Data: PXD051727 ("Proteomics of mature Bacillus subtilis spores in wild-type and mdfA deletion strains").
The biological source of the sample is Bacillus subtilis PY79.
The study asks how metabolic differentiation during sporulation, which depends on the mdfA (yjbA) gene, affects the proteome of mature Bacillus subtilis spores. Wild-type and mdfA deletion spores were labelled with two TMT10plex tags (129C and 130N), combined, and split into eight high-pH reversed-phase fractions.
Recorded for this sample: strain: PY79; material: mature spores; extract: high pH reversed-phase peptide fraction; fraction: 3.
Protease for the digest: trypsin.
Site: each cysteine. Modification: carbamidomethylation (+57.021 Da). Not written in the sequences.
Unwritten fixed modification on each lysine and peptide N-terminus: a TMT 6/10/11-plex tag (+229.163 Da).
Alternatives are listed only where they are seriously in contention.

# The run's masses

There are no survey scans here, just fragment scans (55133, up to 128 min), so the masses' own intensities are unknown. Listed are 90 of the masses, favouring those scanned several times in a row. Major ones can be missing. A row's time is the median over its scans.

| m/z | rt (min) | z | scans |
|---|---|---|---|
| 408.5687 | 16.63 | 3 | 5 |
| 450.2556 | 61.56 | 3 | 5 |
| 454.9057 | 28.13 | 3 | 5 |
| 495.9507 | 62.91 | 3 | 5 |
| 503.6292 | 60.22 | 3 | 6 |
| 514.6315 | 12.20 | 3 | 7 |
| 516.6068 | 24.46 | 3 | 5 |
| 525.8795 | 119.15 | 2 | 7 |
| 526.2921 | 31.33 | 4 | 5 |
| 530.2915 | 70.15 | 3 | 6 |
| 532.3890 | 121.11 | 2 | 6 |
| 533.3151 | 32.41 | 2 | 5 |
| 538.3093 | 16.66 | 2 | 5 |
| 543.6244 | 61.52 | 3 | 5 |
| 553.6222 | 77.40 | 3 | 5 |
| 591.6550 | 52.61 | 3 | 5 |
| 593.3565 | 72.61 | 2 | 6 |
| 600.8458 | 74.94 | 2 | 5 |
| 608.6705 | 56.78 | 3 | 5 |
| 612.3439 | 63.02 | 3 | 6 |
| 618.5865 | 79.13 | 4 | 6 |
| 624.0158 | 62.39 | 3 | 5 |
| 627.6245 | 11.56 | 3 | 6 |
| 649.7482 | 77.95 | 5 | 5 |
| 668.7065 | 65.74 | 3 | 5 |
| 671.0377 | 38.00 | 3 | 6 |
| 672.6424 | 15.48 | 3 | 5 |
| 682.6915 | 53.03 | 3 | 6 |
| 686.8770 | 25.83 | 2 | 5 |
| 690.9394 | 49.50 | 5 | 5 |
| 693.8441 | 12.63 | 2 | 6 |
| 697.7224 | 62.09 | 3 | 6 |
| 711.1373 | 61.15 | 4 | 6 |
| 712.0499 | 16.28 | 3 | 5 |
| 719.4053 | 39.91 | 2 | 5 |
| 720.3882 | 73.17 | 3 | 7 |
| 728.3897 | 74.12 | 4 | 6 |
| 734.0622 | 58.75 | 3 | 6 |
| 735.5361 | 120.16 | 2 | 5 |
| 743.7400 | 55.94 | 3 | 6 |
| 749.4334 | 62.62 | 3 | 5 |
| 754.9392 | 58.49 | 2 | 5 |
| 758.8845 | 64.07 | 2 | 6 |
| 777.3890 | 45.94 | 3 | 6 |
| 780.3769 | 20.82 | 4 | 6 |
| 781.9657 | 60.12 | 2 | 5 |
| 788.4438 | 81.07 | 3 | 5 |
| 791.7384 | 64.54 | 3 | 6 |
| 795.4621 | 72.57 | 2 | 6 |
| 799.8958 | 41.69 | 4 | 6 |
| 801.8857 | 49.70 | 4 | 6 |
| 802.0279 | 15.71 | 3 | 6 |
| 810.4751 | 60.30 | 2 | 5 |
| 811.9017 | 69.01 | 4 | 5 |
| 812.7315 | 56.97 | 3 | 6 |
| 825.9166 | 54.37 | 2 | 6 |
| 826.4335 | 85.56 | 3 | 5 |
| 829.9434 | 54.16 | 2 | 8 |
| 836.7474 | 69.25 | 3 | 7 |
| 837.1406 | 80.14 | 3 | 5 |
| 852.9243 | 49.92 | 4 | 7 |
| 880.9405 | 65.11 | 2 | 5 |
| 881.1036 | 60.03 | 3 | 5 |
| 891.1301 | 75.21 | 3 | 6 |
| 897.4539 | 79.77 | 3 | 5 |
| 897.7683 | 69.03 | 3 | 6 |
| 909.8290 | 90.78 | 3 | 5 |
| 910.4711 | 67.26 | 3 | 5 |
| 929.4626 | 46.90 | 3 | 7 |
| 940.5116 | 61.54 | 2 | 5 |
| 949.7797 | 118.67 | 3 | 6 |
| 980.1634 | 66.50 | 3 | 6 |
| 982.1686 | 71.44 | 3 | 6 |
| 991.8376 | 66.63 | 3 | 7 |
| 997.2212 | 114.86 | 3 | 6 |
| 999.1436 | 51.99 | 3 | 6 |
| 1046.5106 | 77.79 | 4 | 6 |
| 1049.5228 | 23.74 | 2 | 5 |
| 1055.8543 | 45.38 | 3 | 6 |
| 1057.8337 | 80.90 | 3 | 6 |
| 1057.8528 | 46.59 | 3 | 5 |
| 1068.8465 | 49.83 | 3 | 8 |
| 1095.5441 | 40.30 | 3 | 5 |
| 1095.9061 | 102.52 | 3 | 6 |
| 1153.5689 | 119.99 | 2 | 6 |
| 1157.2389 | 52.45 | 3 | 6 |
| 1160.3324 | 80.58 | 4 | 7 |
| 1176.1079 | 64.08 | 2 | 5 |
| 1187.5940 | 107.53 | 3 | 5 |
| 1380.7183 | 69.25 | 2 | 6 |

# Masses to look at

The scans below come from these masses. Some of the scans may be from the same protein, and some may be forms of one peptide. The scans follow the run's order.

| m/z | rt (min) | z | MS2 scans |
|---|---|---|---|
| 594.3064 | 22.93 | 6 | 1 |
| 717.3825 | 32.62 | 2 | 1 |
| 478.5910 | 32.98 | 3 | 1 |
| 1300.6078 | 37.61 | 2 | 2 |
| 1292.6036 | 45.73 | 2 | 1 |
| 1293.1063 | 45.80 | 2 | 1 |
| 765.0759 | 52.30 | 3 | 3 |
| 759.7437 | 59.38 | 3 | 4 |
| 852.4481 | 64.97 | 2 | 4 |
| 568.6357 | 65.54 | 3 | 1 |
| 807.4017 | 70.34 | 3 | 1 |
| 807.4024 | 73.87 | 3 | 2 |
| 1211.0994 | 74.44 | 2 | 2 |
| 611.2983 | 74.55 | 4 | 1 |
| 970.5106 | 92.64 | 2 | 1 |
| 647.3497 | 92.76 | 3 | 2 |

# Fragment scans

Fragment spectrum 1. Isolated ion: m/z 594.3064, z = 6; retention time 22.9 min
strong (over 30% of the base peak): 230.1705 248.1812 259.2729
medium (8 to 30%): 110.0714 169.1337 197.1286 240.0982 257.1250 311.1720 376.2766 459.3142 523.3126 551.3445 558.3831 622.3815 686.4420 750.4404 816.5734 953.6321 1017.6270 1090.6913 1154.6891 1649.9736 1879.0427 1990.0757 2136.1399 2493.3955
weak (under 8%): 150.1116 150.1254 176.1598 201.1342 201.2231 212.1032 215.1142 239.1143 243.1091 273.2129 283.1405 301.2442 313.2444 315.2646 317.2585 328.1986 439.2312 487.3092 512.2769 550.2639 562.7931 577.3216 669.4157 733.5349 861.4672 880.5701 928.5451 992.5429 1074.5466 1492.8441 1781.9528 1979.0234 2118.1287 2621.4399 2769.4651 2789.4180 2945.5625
Candidate: none found

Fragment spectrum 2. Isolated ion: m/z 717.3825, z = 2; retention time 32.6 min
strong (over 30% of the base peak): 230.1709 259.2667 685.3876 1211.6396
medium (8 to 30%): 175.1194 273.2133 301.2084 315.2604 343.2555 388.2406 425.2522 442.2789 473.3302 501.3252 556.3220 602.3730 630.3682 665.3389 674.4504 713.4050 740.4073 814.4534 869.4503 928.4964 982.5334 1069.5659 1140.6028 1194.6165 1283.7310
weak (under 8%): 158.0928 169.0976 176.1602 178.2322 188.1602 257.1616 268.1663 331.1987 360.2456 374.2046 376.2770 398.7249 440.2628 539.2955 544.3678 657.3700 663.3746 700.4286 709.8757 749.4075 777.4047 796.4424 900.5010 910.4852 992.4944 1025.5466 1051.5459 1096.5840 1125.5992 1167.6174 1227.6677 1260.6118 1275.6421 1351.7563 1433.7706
Candidate: ASLEM(ox)TNPAVR (almost certain, 99%)
Source protein: Spore coat protein F-like protein YhcQ (yhcQ, P54601)
Labelled peaks:
  175.1194 y1 +R
  442.2789 y4 +PAV
  556.3220 y5 +N
  657.3700 y6 +T
  301.2084 b1 +A
  388.2406 b2 +S
  501.3252 b3 +L
  630.3682 b4 +E
  777.4047 b5 +M(ox)
  992.4944 b7 +TN
  158.0928 y1-NH3
  257.1616 y2-NH3
  425.2522 y4-NH3
  539.2955 y5-NH3
  740.4073 y7-CH4SO
  869.4503 y8-CH4SO
  982.5334 y9-CH4SO
  1069.5659 y10-CH4SO
  713.4050 b5-CH4SO
  814.4534 b6-CH4SO
  928.4964 b7-CH4SO
  1025.5466 b8-CH4SO
  1096.5840 b9-CH4SO
  273.2133 a1
  360.2456 a2
  473.3302 a3
  602.3730 a4
  749.4075 a5
  685.3876 p-CH4SO++
  1433.7706 p
  268.1663 internal PAV
  230.1709 intact tag

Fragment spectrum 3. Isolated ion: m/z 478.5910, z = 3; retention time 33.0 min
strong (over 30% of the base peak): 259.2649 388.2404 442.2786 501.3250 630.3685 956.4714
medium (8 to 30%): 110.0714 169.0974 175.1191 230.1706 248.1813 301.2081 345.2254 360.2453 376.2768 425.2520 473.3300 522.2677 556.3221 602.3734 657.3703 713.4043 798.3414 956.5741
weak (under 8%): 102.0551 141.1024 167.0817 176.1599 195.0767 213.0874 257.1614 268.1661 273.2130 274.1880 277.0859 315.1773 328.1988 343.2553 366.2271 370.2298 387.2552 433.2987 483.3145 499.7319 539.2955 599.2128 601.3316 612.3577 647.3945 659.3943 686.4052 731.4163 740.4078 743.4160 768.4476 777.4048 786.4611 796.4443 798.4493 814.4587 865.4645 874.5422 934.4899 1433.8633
The same neutral mass as scan 2, in a different charge state and at about the same time. Recurring here: scan 2's b2, b3, b4, b5, y1, y4, y5 and y6.
Candidate: ASLEM(ox)TNPAVR (almost certain, 99%)
Source protein: Spore coat protein F-like protein YhcQ (yhcQ, P54601)
Labelled peaks:
  175.1191 y1 +R
  274.1880 y2 +V
  345.2254 y3 +A
  442.2786 y4 +P
  556.3221 y5 +N
  657.3703 y6 +T
  301.2081 b1 +A
  388.2404 b2 +S
  501.3250 b3 +L
  630.3685 b4 +E
  777.4048 b5 +M(ox)
  257.1614 y2-NH3
  328.1988 y3-NH3
  425.2520 y4-NH3
  539.2955 y5-NH3
  740.4078 y7-CH4SO
  370.2298 b2-H2O
  483.3145 b3-H2O
  612.3577 b4-H2O
  713.4043 b5-CH4SO
  814.4587 b6-CH4SO
  273.2130 a1
  360.2453 a2
  473.3300 a3
  602.3734 a4
  141.1024 internal PA-CO
  169.0974 internal PA
  268.1661 internal PAV
  277.0859 internal EM(ox)
  102.0551 immonium E
  230.1706 intact tag

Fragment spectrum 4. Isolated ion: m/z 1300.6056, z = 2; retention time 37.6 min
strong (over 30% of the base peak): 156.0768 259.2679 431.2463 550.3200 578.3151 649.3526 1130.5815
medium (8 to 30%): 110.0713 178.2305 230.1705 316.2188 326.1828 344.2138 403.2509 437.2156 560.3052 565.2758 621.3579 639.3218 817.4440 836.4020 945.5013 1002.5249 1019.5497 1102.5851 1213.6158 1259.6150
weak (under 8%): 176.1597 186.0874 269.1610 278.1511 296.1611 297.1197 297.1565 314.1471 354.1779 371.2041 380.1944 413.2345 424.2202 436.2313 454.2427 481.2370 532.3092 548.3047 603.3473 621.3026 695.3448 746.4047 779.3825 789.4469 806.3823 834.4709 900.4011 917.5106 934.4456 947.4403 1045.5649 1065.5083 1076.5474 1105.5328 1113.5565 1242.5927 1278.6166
Candidate: NSFAPAQGQM(ox)PPTQGGM(ox)GQQGLH (highly likely, 90%)
Source protein: Spore coat protein F-like protein YhcQ (yhcQ, P54601)
Labelled peaks:
  156.0768 y1 +H
  269.1610 y2 +L
  326.1828 y3 +G
  454.2427 y4 +Q
  639.3218 y6 +GQ
  900.4011 y9 +GGM(ox)
  344.2138 b1 +N
  431.2463 b2 +S
  578.3151 b3 +F
  649.3526 b4 +A
  746.4047 b5 +P
  817.4440 b6 +A
  945.5013 b7 +Q
  1002.5249 b8 +G
  1130.5815 b9 +Q
  436.2313 y4-H2O
  437.2156 y4-NH3
  565.2758 y5-NH3
  779.3825 y8-CH4SO
  836.4020 y9-CH4SO
  1065.5083 y11-CH4SO
  413.2345 b2-H2O
  560.3052 b3-H2O
  1113.5565 b9-NH3
  1213.6158 b10-CH4SO
  1259.6150 b10-H2O
  316.2188 a1
  403.2509 a2
  550.3200 a3
  621.3579 a4
  789.4469 a6
  917.5106 a7
  1102.5851 a9
  186.0874 internal QG
  278.1511 internal PPT-H2O
  296.1611 internal PPT
  297.1565 internal PAQ
  314.1471 internal QGQ
  354.1779 internal PAQG
  424.2202 internal PPTQ
  110.0713 immonium H
  230.1705 intact tag

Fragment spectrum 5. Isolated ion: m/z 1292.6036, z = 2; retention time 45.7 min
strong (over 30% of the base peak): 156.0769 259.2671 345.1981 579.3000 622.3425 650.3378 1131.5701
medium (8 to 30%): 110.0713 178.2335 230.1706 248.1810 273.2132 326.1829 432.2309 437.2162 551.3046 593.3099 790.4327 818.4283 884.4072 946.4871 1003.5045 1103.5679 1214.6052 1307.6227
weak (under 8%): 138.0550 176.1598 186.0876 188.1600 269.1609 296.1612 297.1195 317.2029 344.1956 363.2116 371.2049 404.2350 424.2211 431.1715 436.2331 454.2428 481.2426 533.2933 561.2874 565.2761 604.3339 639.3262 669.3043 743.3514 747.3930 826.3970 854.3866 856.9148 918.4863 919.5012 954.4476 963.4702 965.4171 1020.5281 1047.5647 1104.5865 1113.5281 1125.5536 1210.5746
Relative to scan 4, the neutral mass is about 16.00 Da lighter. The peaks in common include scan 4's y1, y2, y3, y4 and y6. Moved by the same mass: that scan's y9 to 884.4072.
Candidate: NSFAPAQGQM(ox)PPTQGGMGQQGLH (highly likely, 90%)
Source protein: Spore coat protein F-like protein YhcQ (yhcQ, P54601)
Labelled peaks:
  156.0769 y1 +H
  269.1609 y2 +L
  326.1829 y3 +G
  454.2428 y4 +Q
  639.3262 y6 +GQ
  884.4072 y9 +GGM
  1113.5281 y11 +TQ
  1210.5746 y12 +P
  1307.6227 y13 +P
  436.2331 y4-H2O
  437.2162 y4-NH3
  565.2761 y5-NH3
  561.2874 b3-NH3
  110.0713 immonium H
  230.1706 intact tag

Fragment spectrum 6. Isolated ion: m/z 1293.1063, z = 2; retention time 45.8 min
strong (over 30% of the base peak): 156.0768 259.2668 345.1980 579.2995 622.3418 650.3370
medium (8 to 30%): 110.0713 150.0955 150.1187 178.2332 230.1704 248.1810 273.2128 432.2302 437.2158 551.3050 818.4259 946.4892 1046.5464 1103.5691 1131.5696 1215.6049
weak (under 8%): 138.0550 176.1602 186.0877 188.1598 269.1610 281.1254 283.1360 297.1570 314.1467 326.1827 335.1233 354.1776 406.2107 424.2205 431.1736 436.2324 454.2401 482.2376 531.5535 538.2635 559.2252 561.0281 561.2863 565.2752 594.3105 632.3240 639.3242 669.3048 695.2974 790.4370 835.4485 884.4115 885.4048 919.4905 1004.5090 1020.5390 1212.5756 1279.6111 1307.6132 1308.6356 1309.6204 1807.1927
Against scan 5, the neutral mass is about 1.01 Da heavier. Shared peaks include that scan's y1, y2, y3, y4, y6, y9 and y13.
Candidate: N(deam)SFAPAQGQM(ox)PPTQGGMGQQGLH (almost certain, 99%)
Source protein: Spore coat protein F-like protein YhcQ (yhcQ, P54601)
Labelled peaks:
  156.0768 y1 +H
  269.1610 y2 +L
  326.1827 y3 +G
  454.2401 y4 +Q
  639.3242 y6 +GQ
  884.4115 y9 +GGM
  1307.6132 y13
  345.1980 b1 +N(deam)
  432.2302 b2 +S
  579.2995 b3 +F
  650.3370 b4 +A
  818.4259 b6 +PA
  946.4892 b7 +Q
  1131.5696 b9 +GQ
  436.2324 y4-H2O
  437.2158 y4-NH3
  565.2752 y5-NH3
  561.2863 b3-H2O
  632.3240 b4-H2O
  551.3050 a3
  622.3418 a4
  790.4370 a6
  1103.5691 a9
  186.0877 internal QG
  297.1570 internal PAQ
  314.1467 internal QGQ
  354.1776 internal PAQG
  424.2205 internal PPTQ
  482.2376 internal PAQGQ
  538.2635 internal PPTQGG
  110.0713 immonium H
  230.1704 intact tag

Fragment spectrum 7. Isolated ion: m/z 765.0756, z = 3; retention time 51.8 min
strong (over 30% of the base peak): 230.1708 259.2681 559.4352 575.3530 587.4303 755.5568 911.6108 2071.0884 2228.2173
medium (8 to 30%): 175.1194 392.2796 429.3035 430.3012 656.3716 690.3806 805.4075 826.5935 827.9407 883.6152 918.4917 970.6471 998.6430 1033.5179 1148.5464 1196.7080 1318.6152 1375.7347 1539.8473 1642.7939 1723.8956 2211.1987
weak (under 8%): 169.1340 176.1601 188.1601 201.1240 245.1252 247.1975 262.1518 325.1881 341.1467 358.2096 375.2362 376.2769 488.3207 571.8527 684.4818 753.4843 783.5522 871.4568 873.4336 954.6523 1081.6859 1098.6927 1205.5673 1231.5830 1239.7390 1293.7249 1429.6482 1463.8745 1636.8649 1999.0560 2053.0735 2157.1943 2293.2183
Candidate: KPVQSM(ox)N(deam)DIDDSIISR (almost certain, 99%)
Source protein: Spore coat protein F-like protein YhcQ (yhcQ, P54601)
Labelled peaks:
  175.1194 y1 +R
  262.1518 y2 +S
  375.2362 y3 +I
  488.3207 y4 +I
  575.3530 y5 +S
  690.3806 y6 +D
  805.4075 y7 +D
  918.4917 y8 +I
  1033.5179 y9 +D
  1148.5464 y10 +N(deam)
  587.4303 b1 +K
  684.4818 b2 +P
  783.5522 b3 +V
  392.2796 b3++
  911.6108 b4 +Q
  998.6430 b5 +S
  1375.7347 b8 +M(ox)N(deam)D
  245.1252 y2-NH3
  358.2096 y3-NH3
  1231.5830 y11-CH4SO
  1318.6152 y12-CH4SO
  1642.7939 y15-CH4SO
  1081.6859 b6-CH4SO
  1196.7080 b7-CH4SO
  1539.8473 b10-CH4SO
  559.4352 a1
  755.5568 a3
  883.6152 a4
  970.6471 a5
  2293.2183 p
  201.1240 internal SI
  325.1881 internal PVQ
  230.1708 intact tag

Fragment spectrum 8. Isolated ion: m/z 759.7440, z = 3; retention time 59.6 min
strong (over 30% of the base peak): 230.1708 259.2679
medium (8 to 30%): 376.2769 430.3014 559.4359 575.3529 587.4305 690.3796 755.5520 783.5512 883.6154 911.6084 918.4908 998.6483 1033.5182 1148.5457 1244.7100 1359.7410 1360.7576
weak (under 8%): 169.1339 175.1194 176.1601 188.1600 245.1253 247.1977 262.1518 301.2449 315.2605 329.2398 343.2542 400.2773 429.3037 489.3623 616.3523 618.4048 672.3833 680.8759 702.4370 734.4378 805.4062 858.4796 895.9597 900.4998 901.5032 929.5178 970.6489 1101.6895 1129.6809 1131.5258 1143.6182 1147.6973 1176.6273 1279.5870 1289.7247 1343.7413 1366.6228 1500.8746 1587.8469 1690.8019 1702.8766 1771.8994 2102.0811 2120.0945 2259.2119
Relative to scan 7, this peptide measures about 15.99 Da lighter. The peaks in common include scan 7's y1, y2, y5, y6, y7, y8, y9 and y10. Shifted by that mass: that scan's b8 to 1359.7410.
Candidate: KPVQSMN(deam)DIDDSIISR (almost certain, 99%)
Source protein: Spore coat protein F-like protein YhcQ (yhcQ, P54601)
Labelled peaks:
  175.1194 y1 +R
  262.1518 y2 +S
  575.3529 y5 +SII
  690.3796 y6 +D
  805.4062 y7 +D
  918.4908 y8 +I
  1033.5182 y9 +D
  1148.5457 y10 +N(deam)
  1279.5870 y11 +M
  1366.6228 y12 +S
  1690.8019 y15 +PVQ
  587.4305 b1 +K
  783.5512 b3 +PV
  911.6084 b4 +Q
  998.6483 b5 +S
  1129.6809 b6 +M
  1244.7100 b7 +N(deam)
  1359.7410 b8 +D
  1587.8469 b10 +ID
  1702.8766 b11 +D
  245.1253 y2-NH3
  1131.5258 y10-NH3
  1771.8994 b12-H2O
  559.4359 a1
  755.5520 a3
  883.6154 a4
  970.6489 a5
  1101.6895 a6
  230.1708 intact tag

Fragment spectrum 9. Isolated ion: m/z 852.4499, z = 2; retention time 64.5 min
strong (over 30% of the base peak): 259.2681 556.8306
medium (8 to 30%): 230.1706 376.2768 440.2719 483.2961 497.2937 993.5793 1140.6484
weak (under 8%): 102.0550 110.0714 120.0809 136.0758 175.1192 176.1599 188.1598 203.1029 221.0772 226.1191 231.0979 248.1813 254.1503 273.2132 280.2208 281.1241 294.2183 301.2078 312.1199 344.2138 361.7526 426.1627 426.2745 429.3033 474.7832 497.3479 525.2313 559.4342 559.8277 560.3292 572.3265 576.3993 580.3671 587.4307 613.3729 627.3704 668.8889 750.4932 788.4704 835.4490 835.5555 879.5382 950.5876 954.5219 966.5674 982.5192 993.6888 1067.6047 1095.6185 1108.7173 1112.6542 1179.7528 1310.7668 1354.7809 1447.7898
Candidate: KYENFLTESD (almost certain, 99%)
Source protein: Glycerol uptake operon antiterminator regulatory protein (glpP, P30300)
Labelled peaks:
  221.0772 y2 +SD
  587.4307 b1 +K
  750.4932 b2 +Y
  879.5382 b3 +E
  993.5793 b4 +N
  1140.6484 b5 +F
  627.3704 b6++ +L
  1354.7809 b7 +T
  668.8889 b7-H2O++
  559.4342 a1
  1112.6542 a5
  102.0550 immonium E
  120.0809 immonium F
  136.0758 immonium Y
  230.1706 intact tag

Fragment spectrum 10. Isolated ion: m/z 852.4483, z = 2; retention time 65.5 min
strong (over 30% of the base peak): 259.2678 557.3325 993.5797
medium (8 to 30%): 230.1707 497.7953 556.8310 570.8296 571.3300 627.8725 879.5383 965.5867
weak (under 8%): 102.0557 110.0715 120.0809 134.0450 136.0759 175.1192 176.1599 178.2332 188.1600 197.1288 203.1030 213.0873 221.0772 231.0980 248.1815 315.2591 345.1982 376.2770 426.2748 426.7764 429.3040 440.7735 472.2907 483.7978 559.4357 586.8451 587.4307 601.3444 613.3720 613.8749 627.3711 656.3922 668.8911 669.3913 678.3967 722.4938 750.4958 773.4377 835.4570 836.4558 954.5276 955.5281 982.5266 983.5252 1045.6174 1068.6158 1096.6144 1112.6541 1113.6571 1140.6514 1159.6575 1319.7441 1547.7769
The same precursor as scan 9. Recurring here: scan 9's b1, b2, b3, b4, b5, b6++ and y2.
Candidate: KYENFLTESD (almost certain, 99%)
Source protein: Glycerol uptake operon antiterminator regulatory protein (glpP, P30300)
Labelled peaks:
  134.0450 y1 +D
  221.0772 y2 +S
  587.4307 b1 +K
  750.4958 b2 +Y
  879.5383 b3 +E
  993.5797 b4 +N
  1140.6514 b5 +F
  570.8296 b5++
  627.3711 b6++ +L
  668.8911 b7-H2O++
  559.4357 a1
  722.4938 a2
  965.5867 a4
  1112.6541 a5
  102.0557 immonium E
  120.0809 immonium F
  136.0759 immonium Y
  230.1707 intact tag
  1113.6571 a5 iso1

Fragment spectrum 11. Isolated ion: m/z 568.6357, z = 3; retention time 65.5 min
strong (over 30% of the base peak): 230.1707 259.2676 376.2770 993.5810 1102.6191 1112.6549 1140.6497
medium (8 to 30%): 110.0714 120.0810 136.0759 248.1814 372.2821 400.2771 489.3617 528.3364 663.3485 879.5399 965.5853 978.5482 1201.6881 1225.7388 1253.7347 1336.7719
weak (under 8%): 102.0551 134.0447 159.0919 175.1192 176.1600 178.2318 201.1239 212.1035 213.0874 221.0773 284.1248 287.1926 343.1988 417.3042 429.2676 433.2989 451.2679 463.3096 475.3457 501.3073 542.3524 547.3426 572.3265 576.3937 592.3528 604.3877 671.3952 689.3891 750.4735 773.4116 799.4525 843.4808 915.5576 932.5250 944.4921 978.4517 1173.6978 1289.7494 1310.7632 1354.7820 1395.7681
Same neutral mass as scan 9, in a different charge state. Shared peaks include scan 9's b3, b4, b5, b7 and y2.
Candidate: KYENFLTESD (almost certain, 99%)
Source protein: Glycerol uptake operon antiterminator regulatory protein (glpP, P30300)
Labelled peaks:
  134.0447 y1 +D
  221.0773 y2 +S
  879.5399 b3 +KYE
  993.5810 b4 +N
  1140.6497 b5 +F
  1253.7347 b6 +L
  1354.7820 b7 +T
  1336.7719 b7-H2O
  965.5853 a4
  1112.6549 a5
  1225.7388 a6
  102.0551 immonium E
  120.0810 immonium F
  136.0759 immonium Y
  230.1707 intact tag

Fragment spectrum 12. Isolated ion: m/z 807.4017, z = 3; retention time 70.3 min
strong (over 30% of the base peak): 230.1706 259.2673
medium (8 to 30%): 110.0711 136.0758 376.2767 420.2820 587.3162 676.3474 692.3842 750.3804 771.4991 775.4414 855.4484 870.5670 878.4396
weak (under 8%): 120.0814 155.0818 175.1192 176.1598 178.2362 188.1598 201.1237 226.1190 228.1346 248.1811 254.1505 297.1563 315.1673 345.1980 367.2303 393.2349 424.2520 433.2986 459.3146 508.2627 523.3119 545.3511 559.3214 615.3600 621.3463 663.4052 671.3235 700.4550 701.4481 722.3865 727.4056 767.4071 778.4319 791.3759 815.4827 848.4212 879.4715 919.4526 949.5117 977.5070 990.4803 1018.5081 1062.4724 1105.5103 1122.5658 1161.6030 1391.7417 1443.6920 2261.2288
Candidate: HGYYQVPQLDAQDMEQLR (almost certain, 99%)
Source protein: Spore coat protein F-like protein YhcQ (yhcQ, P54601)
Labelled peaks:
  175.1192 y1 +R
  676.3474 y5
  791.3759 y6 +D
  990.4803 y8 +AQ
  1443.6920 y12
  367.2303 b1 +H
  424.2520 b2 +G
  587.3162 b3 +Y
  750.3804 b4 +Y
  878.4396 b5 +Q
  977.5070 b6 +V
  559.3214 a3
  722.3865 a4
  949.5117 a6
  110.0711 immonium H
  136.0758 immonium Y
  230.1706 intact tag

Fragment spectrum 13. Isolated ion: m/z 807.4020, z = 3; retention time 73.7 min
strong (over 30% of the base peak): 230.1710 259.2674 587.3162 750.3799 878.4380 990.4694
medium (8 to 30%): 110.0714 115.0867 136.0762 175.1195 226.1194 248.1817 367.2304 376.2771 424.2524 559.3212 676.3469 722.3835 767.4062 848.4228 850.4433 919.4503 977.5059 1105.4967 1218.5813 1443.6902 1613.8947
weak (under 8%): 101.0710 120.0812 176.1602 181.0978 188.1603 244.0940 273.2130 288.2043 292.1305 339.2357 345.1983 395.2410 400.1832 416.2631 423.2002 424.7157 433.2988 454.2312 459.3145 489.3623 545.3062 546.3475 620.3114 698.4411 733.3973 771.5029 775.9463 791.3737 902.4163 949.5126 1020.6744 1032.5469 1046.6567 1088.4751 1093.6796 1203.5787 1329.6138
Same precursor as scan 12, but 3 min later. The peaks in common include that scan's b4, b5, b6, y1, y5, y6, y8 and y12.
Candidate: HGYYQVPQLDAQDMEQLR (almost certain, 99%)
Source protein: Spore coat protein F-like protein YhcQ (yhcQ, P54601)
Labelled peaks:
  175.1195 y1 +R
  288.2043 y2 +L
  416.2631 y3 +Q
  545.3062 y4 +E
  676.3469 y5 +M
  791.3737 y6 +D
  990.4694 y8 +AQ
  1105.4967 y9 +D
  1218.5813 y10 +L
  1443.6902 y12 +PQ
  367.2304 b1 +H
  424.2524 b2 +G
  587.3162 b3 +Y
  750.3799 b4 +Y
  878.4380 b5 +Q
  977.5059 b6 +V
  1088.4751 y9-NH3
  1329.6138 y11-NH3
  339.2357 a1
  559.3212 a3
  722.3835 a4
  850.4433 a5
  949.5126 a6
  226.1194 internal PQ
  244.0940 internal QD
  292.1305 internal YQ
  454.2312 internal PQLD
  101.0710 immonium Q
  110.0714 immonium H
  136.0762 immonium Y
  230.1710 intact tag

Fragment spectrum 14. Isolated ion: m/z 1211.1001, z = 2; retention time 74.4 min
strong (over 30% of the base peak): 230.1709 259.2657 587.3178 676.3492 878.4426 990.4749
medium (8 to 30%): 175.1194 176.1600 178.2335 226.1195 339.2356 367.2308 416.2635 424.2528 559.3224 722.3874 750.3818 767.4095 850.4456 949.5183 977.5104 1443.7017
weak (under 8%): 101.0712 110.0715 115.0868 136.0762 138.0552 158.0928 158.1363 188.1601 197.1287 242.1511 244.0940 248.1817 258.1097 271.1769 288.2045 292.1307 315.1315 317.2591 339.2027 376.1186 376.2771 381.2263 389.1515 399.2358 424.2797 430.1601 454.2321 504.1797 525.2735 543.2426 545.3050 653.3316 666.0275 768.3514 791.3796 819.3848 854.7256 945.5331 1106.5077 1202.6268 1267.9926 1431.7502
Candidate: HGYYQVPQLDAQDMEQLR as its M+1 isotope (almost certain, 99%)
Source protein: Spore coat protein F-like protein YhcQ (yhcQ, P54601)
Labelled peaks:
  175.1194 y1 +R
  288.2045 y2 +L
  416.2635 y3 +Q
  545.3050 y4 +E
  676.3492 y5 +M
  791.3796 y6 +D
  990.4749 y8 +AQ
  1443.7017 y12
  367.2308 b1 +H
  424.2528 b2 +G
  587.3178 b3 +Y
  750.3818 b4 +Y
  878.4426 b5 +Q
  977.5104 b6 +V
  1202.6268 b8 +PQ
  158.0928 y1-NH3
  271.1769 y2-NH3
  399.2358 y3-NH3
  339.2356 a1
  559.3224 a3
  722.3874 a4
  850.4456 a5
  949.5183 a6
  197.1287 internal VP
  226.1195 internal PQ
  242.1511 internal QL
  244.0940 internal QD
  258.1097 internal EQ
  292.1307 internal YQ
  315.1315 internal DAQ
  339.2027 internal PQL
  376.1186 internal DME
  389.1515 internal MEQ
  430.1601 internal DAQD
  454.2321 internal PQLD
  504.1797 internal QDME
  525.2735 internal PQLDA
  653.3316 internal PQLDAQ
  101.0712 immonium Q
  110.0715 immonium H
  136.0762 immonium Y
  230.1709 intact tag

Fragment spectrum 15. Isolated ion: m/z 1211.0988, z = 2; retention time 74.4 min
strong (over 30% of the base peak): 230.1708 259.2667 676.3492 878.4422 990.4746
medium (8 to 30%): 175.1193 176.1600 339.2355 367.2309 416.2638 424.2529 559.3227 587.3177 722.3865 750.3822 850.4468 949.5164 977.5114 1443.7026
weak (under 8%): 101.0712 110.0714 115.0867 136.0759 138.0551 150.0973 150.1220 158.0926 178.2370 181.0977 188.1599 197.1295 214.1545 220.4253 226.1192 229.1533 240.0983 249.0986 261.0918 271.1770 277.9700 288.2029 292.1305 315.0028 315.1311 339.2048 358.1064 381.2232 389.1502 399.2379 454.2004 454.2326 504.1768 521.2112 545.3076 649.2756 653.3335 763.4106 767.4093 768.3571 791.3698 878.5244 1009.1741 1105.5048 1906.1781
Candidate: HGYYQVPQLDAQDMEQLR as its M+1 isotope (almost certain, 99%)
Source protein: Spore coat protein F-like protein YhcQ (yhcQ, P54601)
Labelled peaks:
  175.1193 y1 +R
  288.2029 y2 +L
  416.2638 y3 +Q
  545.3076 y4 +E
  676.3492 y5 +M
  791.3698 y6 +D
  990.4746 y8 +AQ
  1105.5048 y9 +D
  1443.7026 y12 +PQL
  367.2309 b1 +H
  424.2529 b2 +G
  587.3177 b3 +Y
  750.3822 b4 +Y
  878.4422 b5 +Q
  977.5114 b6 +V
  158.0926 y1-NH3
  271.1770 y2-NH3
  399.2379 y3-NH3
  339.2355 a1
  559.3227 a3
  722.3865 a4
  850.4468 a5
  949.5164 a6
  197.1295 internal VP
  226.1192 internal PQ
  261.0918 internal ME
  292.1305 internal YQ
  315.1311 internal DAQ
  339.2048 internal PQL
  389.1502 internal MEQ
  454.2326 internal PQLD
  504.1768 internal QDME
  653.3335 internal PQLDAQ
  101.0712 immonium Q
  110.0714 immonium H
  136.0759 immonium Y
  230.1708 intact tag

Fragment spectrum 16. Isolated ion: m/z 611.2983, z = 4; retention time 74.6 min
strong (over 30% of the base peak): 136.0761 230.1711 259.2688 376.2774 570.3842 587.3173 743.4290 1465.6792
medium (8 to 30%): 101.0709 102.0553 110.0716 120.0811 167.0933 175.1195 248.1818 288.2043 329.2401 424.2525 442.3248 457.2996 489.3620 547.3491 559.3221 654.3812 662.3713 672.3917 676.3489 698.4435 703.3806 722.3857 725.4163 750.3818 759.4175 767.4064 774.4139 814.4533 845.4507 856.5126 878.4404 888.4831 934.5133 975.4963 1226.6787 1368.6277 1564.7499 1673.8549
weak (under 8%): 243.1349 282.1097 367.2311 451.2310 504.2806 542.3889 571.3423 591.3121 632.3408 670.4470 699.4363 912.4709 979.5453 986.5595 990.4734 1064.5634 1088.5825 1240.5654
Relative to scan 13, the neutral mass is about 21.98 Da heavier. Recurring here: that scan's b2, b3, b4, b5, y1, y2, y5 and y8. Moved by the same mass: that scan's y10 to 1240.5654, y12 to 1465.6792.
Candidate: HGYYQVPQLDAQDMEQLR + a sodium ion in place of a proton (+21.982 Da) (site open) (highly likely, 90%)
Source protein: Spore coat protein F-like protein YhcQ (yhcQ, P54601)
Labelled peaks:
  175.1195 y1 +R
  288.2043 y2 +L
  676.3489 y5 +MEQ
  990.4734 y8 +AQD
  1240.5654 y10 +LD(na)
  1368.6277 y11 +Q
  1465.6792 y12 +P
  1564.7499 y13 +V
  367.2311 b1 +H
  424.2525 b2 +G
  587.3173 b3 +Y
  750.3818 b4 +Y
  878.4404 b5 +Q
  559.3221 a3
  722.3857 a4
  101.0709 immonium Q
  102.0553 immonium E
  110.0716 immonium H
  136.0761 immonium Y
  230.1711 intact tag

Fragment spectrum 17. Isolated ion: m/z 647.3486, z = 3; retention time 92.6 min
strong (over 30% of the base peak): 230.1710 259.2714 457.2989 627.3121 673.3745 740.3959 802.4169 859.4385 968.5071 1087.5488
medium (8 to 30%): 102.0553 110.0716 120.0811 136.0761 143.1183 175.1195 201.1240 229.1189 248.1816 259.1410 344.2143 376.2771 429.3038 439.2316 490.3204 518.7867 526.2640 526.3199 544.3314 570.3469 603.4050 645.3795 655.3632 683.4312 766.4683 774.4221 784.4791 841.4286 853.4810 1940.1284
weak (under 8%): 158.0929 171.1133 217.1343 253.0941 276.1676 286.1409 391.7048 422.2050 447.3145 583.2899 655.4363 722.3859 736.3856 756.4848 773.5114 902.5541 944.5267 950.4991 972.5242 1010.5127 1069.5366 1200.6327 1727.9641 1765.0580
Candidate: NISEEGLDLLTSYTR (highly likely, 90%)
Source protein: Lon protease 2 (lon2, P42425)
Labelled peaks:
  175.1195 y1 +R
  276.1676 y2 +T
  439.2316 y3 +Y
  526.2640 y4 +S
  627.3121 y5 +T
  740.3959 y6 +L
  853.4810 y7 +L
  968.5071 y8 +D
  344.2143 b1 +N
  457.2989 b2 +I
  544.3314 b3 +S
  673.3745 b4 +E
  802.4169 b5 +E
  859.4385 b6 +G
  972.5242 b7 +L
  1087.5488 b8 +D
  1200.6327 b9 +L
  158.0929 y1-NH3
  259.1410 y2-NH3
  422.2050 y3-NH3
  722.3859 y6-H2O
  950.4991 y8-H2O
  526.3199 b3-H2O
  655.3632 b4-H2O
  841.4286 b6-H2O
  1069.5366 b8-H2O
  429.3038 a2
  645.3795 a4
  774.4221 a5
  944.5267 a7
  143.1183 internal GL-CO
  171.1133 internal GL
  201.1240 internal IS
  229.1189 internal LD
  286.1409 internal GLD
  102.0553 immonium E
  136.0761 immonium Y
  230.1710 intact tag

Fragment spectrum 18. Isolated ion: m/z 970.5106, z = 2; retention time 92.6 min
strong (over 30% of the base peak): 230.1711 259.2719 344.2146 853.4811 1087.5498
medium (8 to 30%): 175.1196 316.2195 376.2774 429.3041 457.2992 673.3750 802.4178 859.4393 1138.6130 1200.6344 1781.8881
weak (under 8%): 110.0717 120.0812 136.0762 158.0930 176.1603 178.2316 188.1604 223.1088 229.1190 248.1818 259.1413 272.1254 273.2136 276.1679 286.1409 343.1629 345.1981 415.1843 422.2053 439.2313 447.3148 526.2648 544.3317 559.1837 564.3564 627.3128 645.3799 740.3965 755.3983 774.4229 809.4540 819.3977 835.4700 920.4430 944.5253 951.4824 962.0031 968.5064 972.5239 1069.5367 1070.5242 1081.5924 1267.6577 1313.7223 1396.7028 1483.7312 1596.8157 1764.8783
The same neutral mass as scan 17, in a different charge state and at about the same time. Shared peaks include that scan's y1, y2, y3, y4, y5, y6, y7 and y8.
Candidate: NISEEGLDLLTSYTR (almost certain, 99%)
Source protein: Lon protease 2 (lon2, P42425)
Labelled peaks:
  175.1196 y1 +R
  276.1679 y2 +T
  439.2313 y3 +Y
  526.2648 y4 +S
  627.3128 y5 +T
  740.3965 y6 +L
  853.4811 y7 +L
  968.5064 y8 +D
  1081.5924 y9 +L
  1138.6130 y10 +G
  1267.6577 y11 +E
  1396.7028 y12 +E
  1483.7312 y13 +S
  1596.8157 y14 +I
  344.2146 b1 +N
  457.2992 b2 +I
  544.3317 b3 +S
  673.3750 b4 +E
  802.4178 b5 +E
  859.4393 b6 +G
  972.5239 b7 +L
  1087.5498 b8 +D
  1200.6344 b9 +L
  1313.7223 b10 +L
  158.0930 y1-NH3
  259.1413 y2-NH3
  422.2053 y3-NH3
  835.4700 y7-H2O
  951.4824 y8-NH3
  1069.5367 b8-H2O
  1070.5242 b8-NH3
  316.2195 a1
  429.3041 a2
  645.3799 a4
  774.4229 a5
  944.5253 a7
  962.0031 p-NH3++
  229.1190 internal LD
  286.1409 internal GLD
  415.1843 internal EGLD
  136.0762 immonium Y
  230.1711 intact tag

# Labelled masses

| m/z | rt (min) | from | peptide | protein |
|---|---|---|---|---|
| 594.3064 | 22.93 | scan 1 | no label | - |
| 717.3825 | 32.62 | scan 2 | ASLEM(ox)TNPAVR | yhcQ |
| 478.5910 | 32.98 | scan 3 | ASLEM(ox)TNPAVR | yhcQ |
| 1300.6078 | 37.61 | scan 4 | NSFAPAQGQM(ox)PPTQGGM(ox)GQQGLH | yhcQ |
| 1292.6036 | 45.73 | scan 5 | NSFAPAQGQM(ox)PPTQGGMGQQGLH | yhcQ |
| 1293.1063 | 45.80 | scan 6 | N(deam)SFAPAQGQM(ox)PPTQGGMGQQGLH | yhcQ |
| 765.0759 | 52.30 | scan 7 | KPVQSM(ox)N(deam)DIDDSIISR | yhcQ |
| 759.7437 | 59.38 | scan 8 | KPVQSMN(deam)DIDDSIISR | yhcQ |
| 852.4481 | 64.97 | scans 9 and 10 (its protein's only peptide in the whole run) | KYENFLTESD | glpP (rests on one peptide) |
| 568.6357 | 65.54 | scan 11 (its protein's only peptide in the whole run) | KYENFLTESD | glpP (rests on one peptide) |
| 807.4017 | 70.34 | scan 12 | HGYYQVPQLDAQDMEQLR | yhcQ |
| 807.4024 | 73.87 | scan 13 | HGYYQVPQLDAQDMEQLR | yhcQ |
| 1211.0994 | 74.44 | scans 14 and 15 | HGYYQVPQLDAQDMEQLR as its M+1 isotope | yhcQ |
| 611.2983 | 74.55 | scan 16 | HGYYQVPQLDAQDMEQLR plus a sodium ion in place of a proton (+21.982 Da), site not determined | yhcQ |
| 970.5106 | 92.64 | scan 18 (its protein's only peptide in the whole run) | NISEEGLDLLTSYTR | lon2 (rests on one peptide) |
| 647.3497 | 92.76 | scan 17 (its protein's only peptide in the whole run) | NISEEGLDLLTSYTR | lon2 (rests on one peptide) |

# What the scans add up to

- Scans 2, 3, 4, 5, 6, 7, 8, 12, 13, 14, 15 and 16: 4 peptides of Spore coat protein F-like protein YhcQ (yhcQ, P54601). These scans cover residues 112-127, 143-153 and 177-217 of its 217 residues.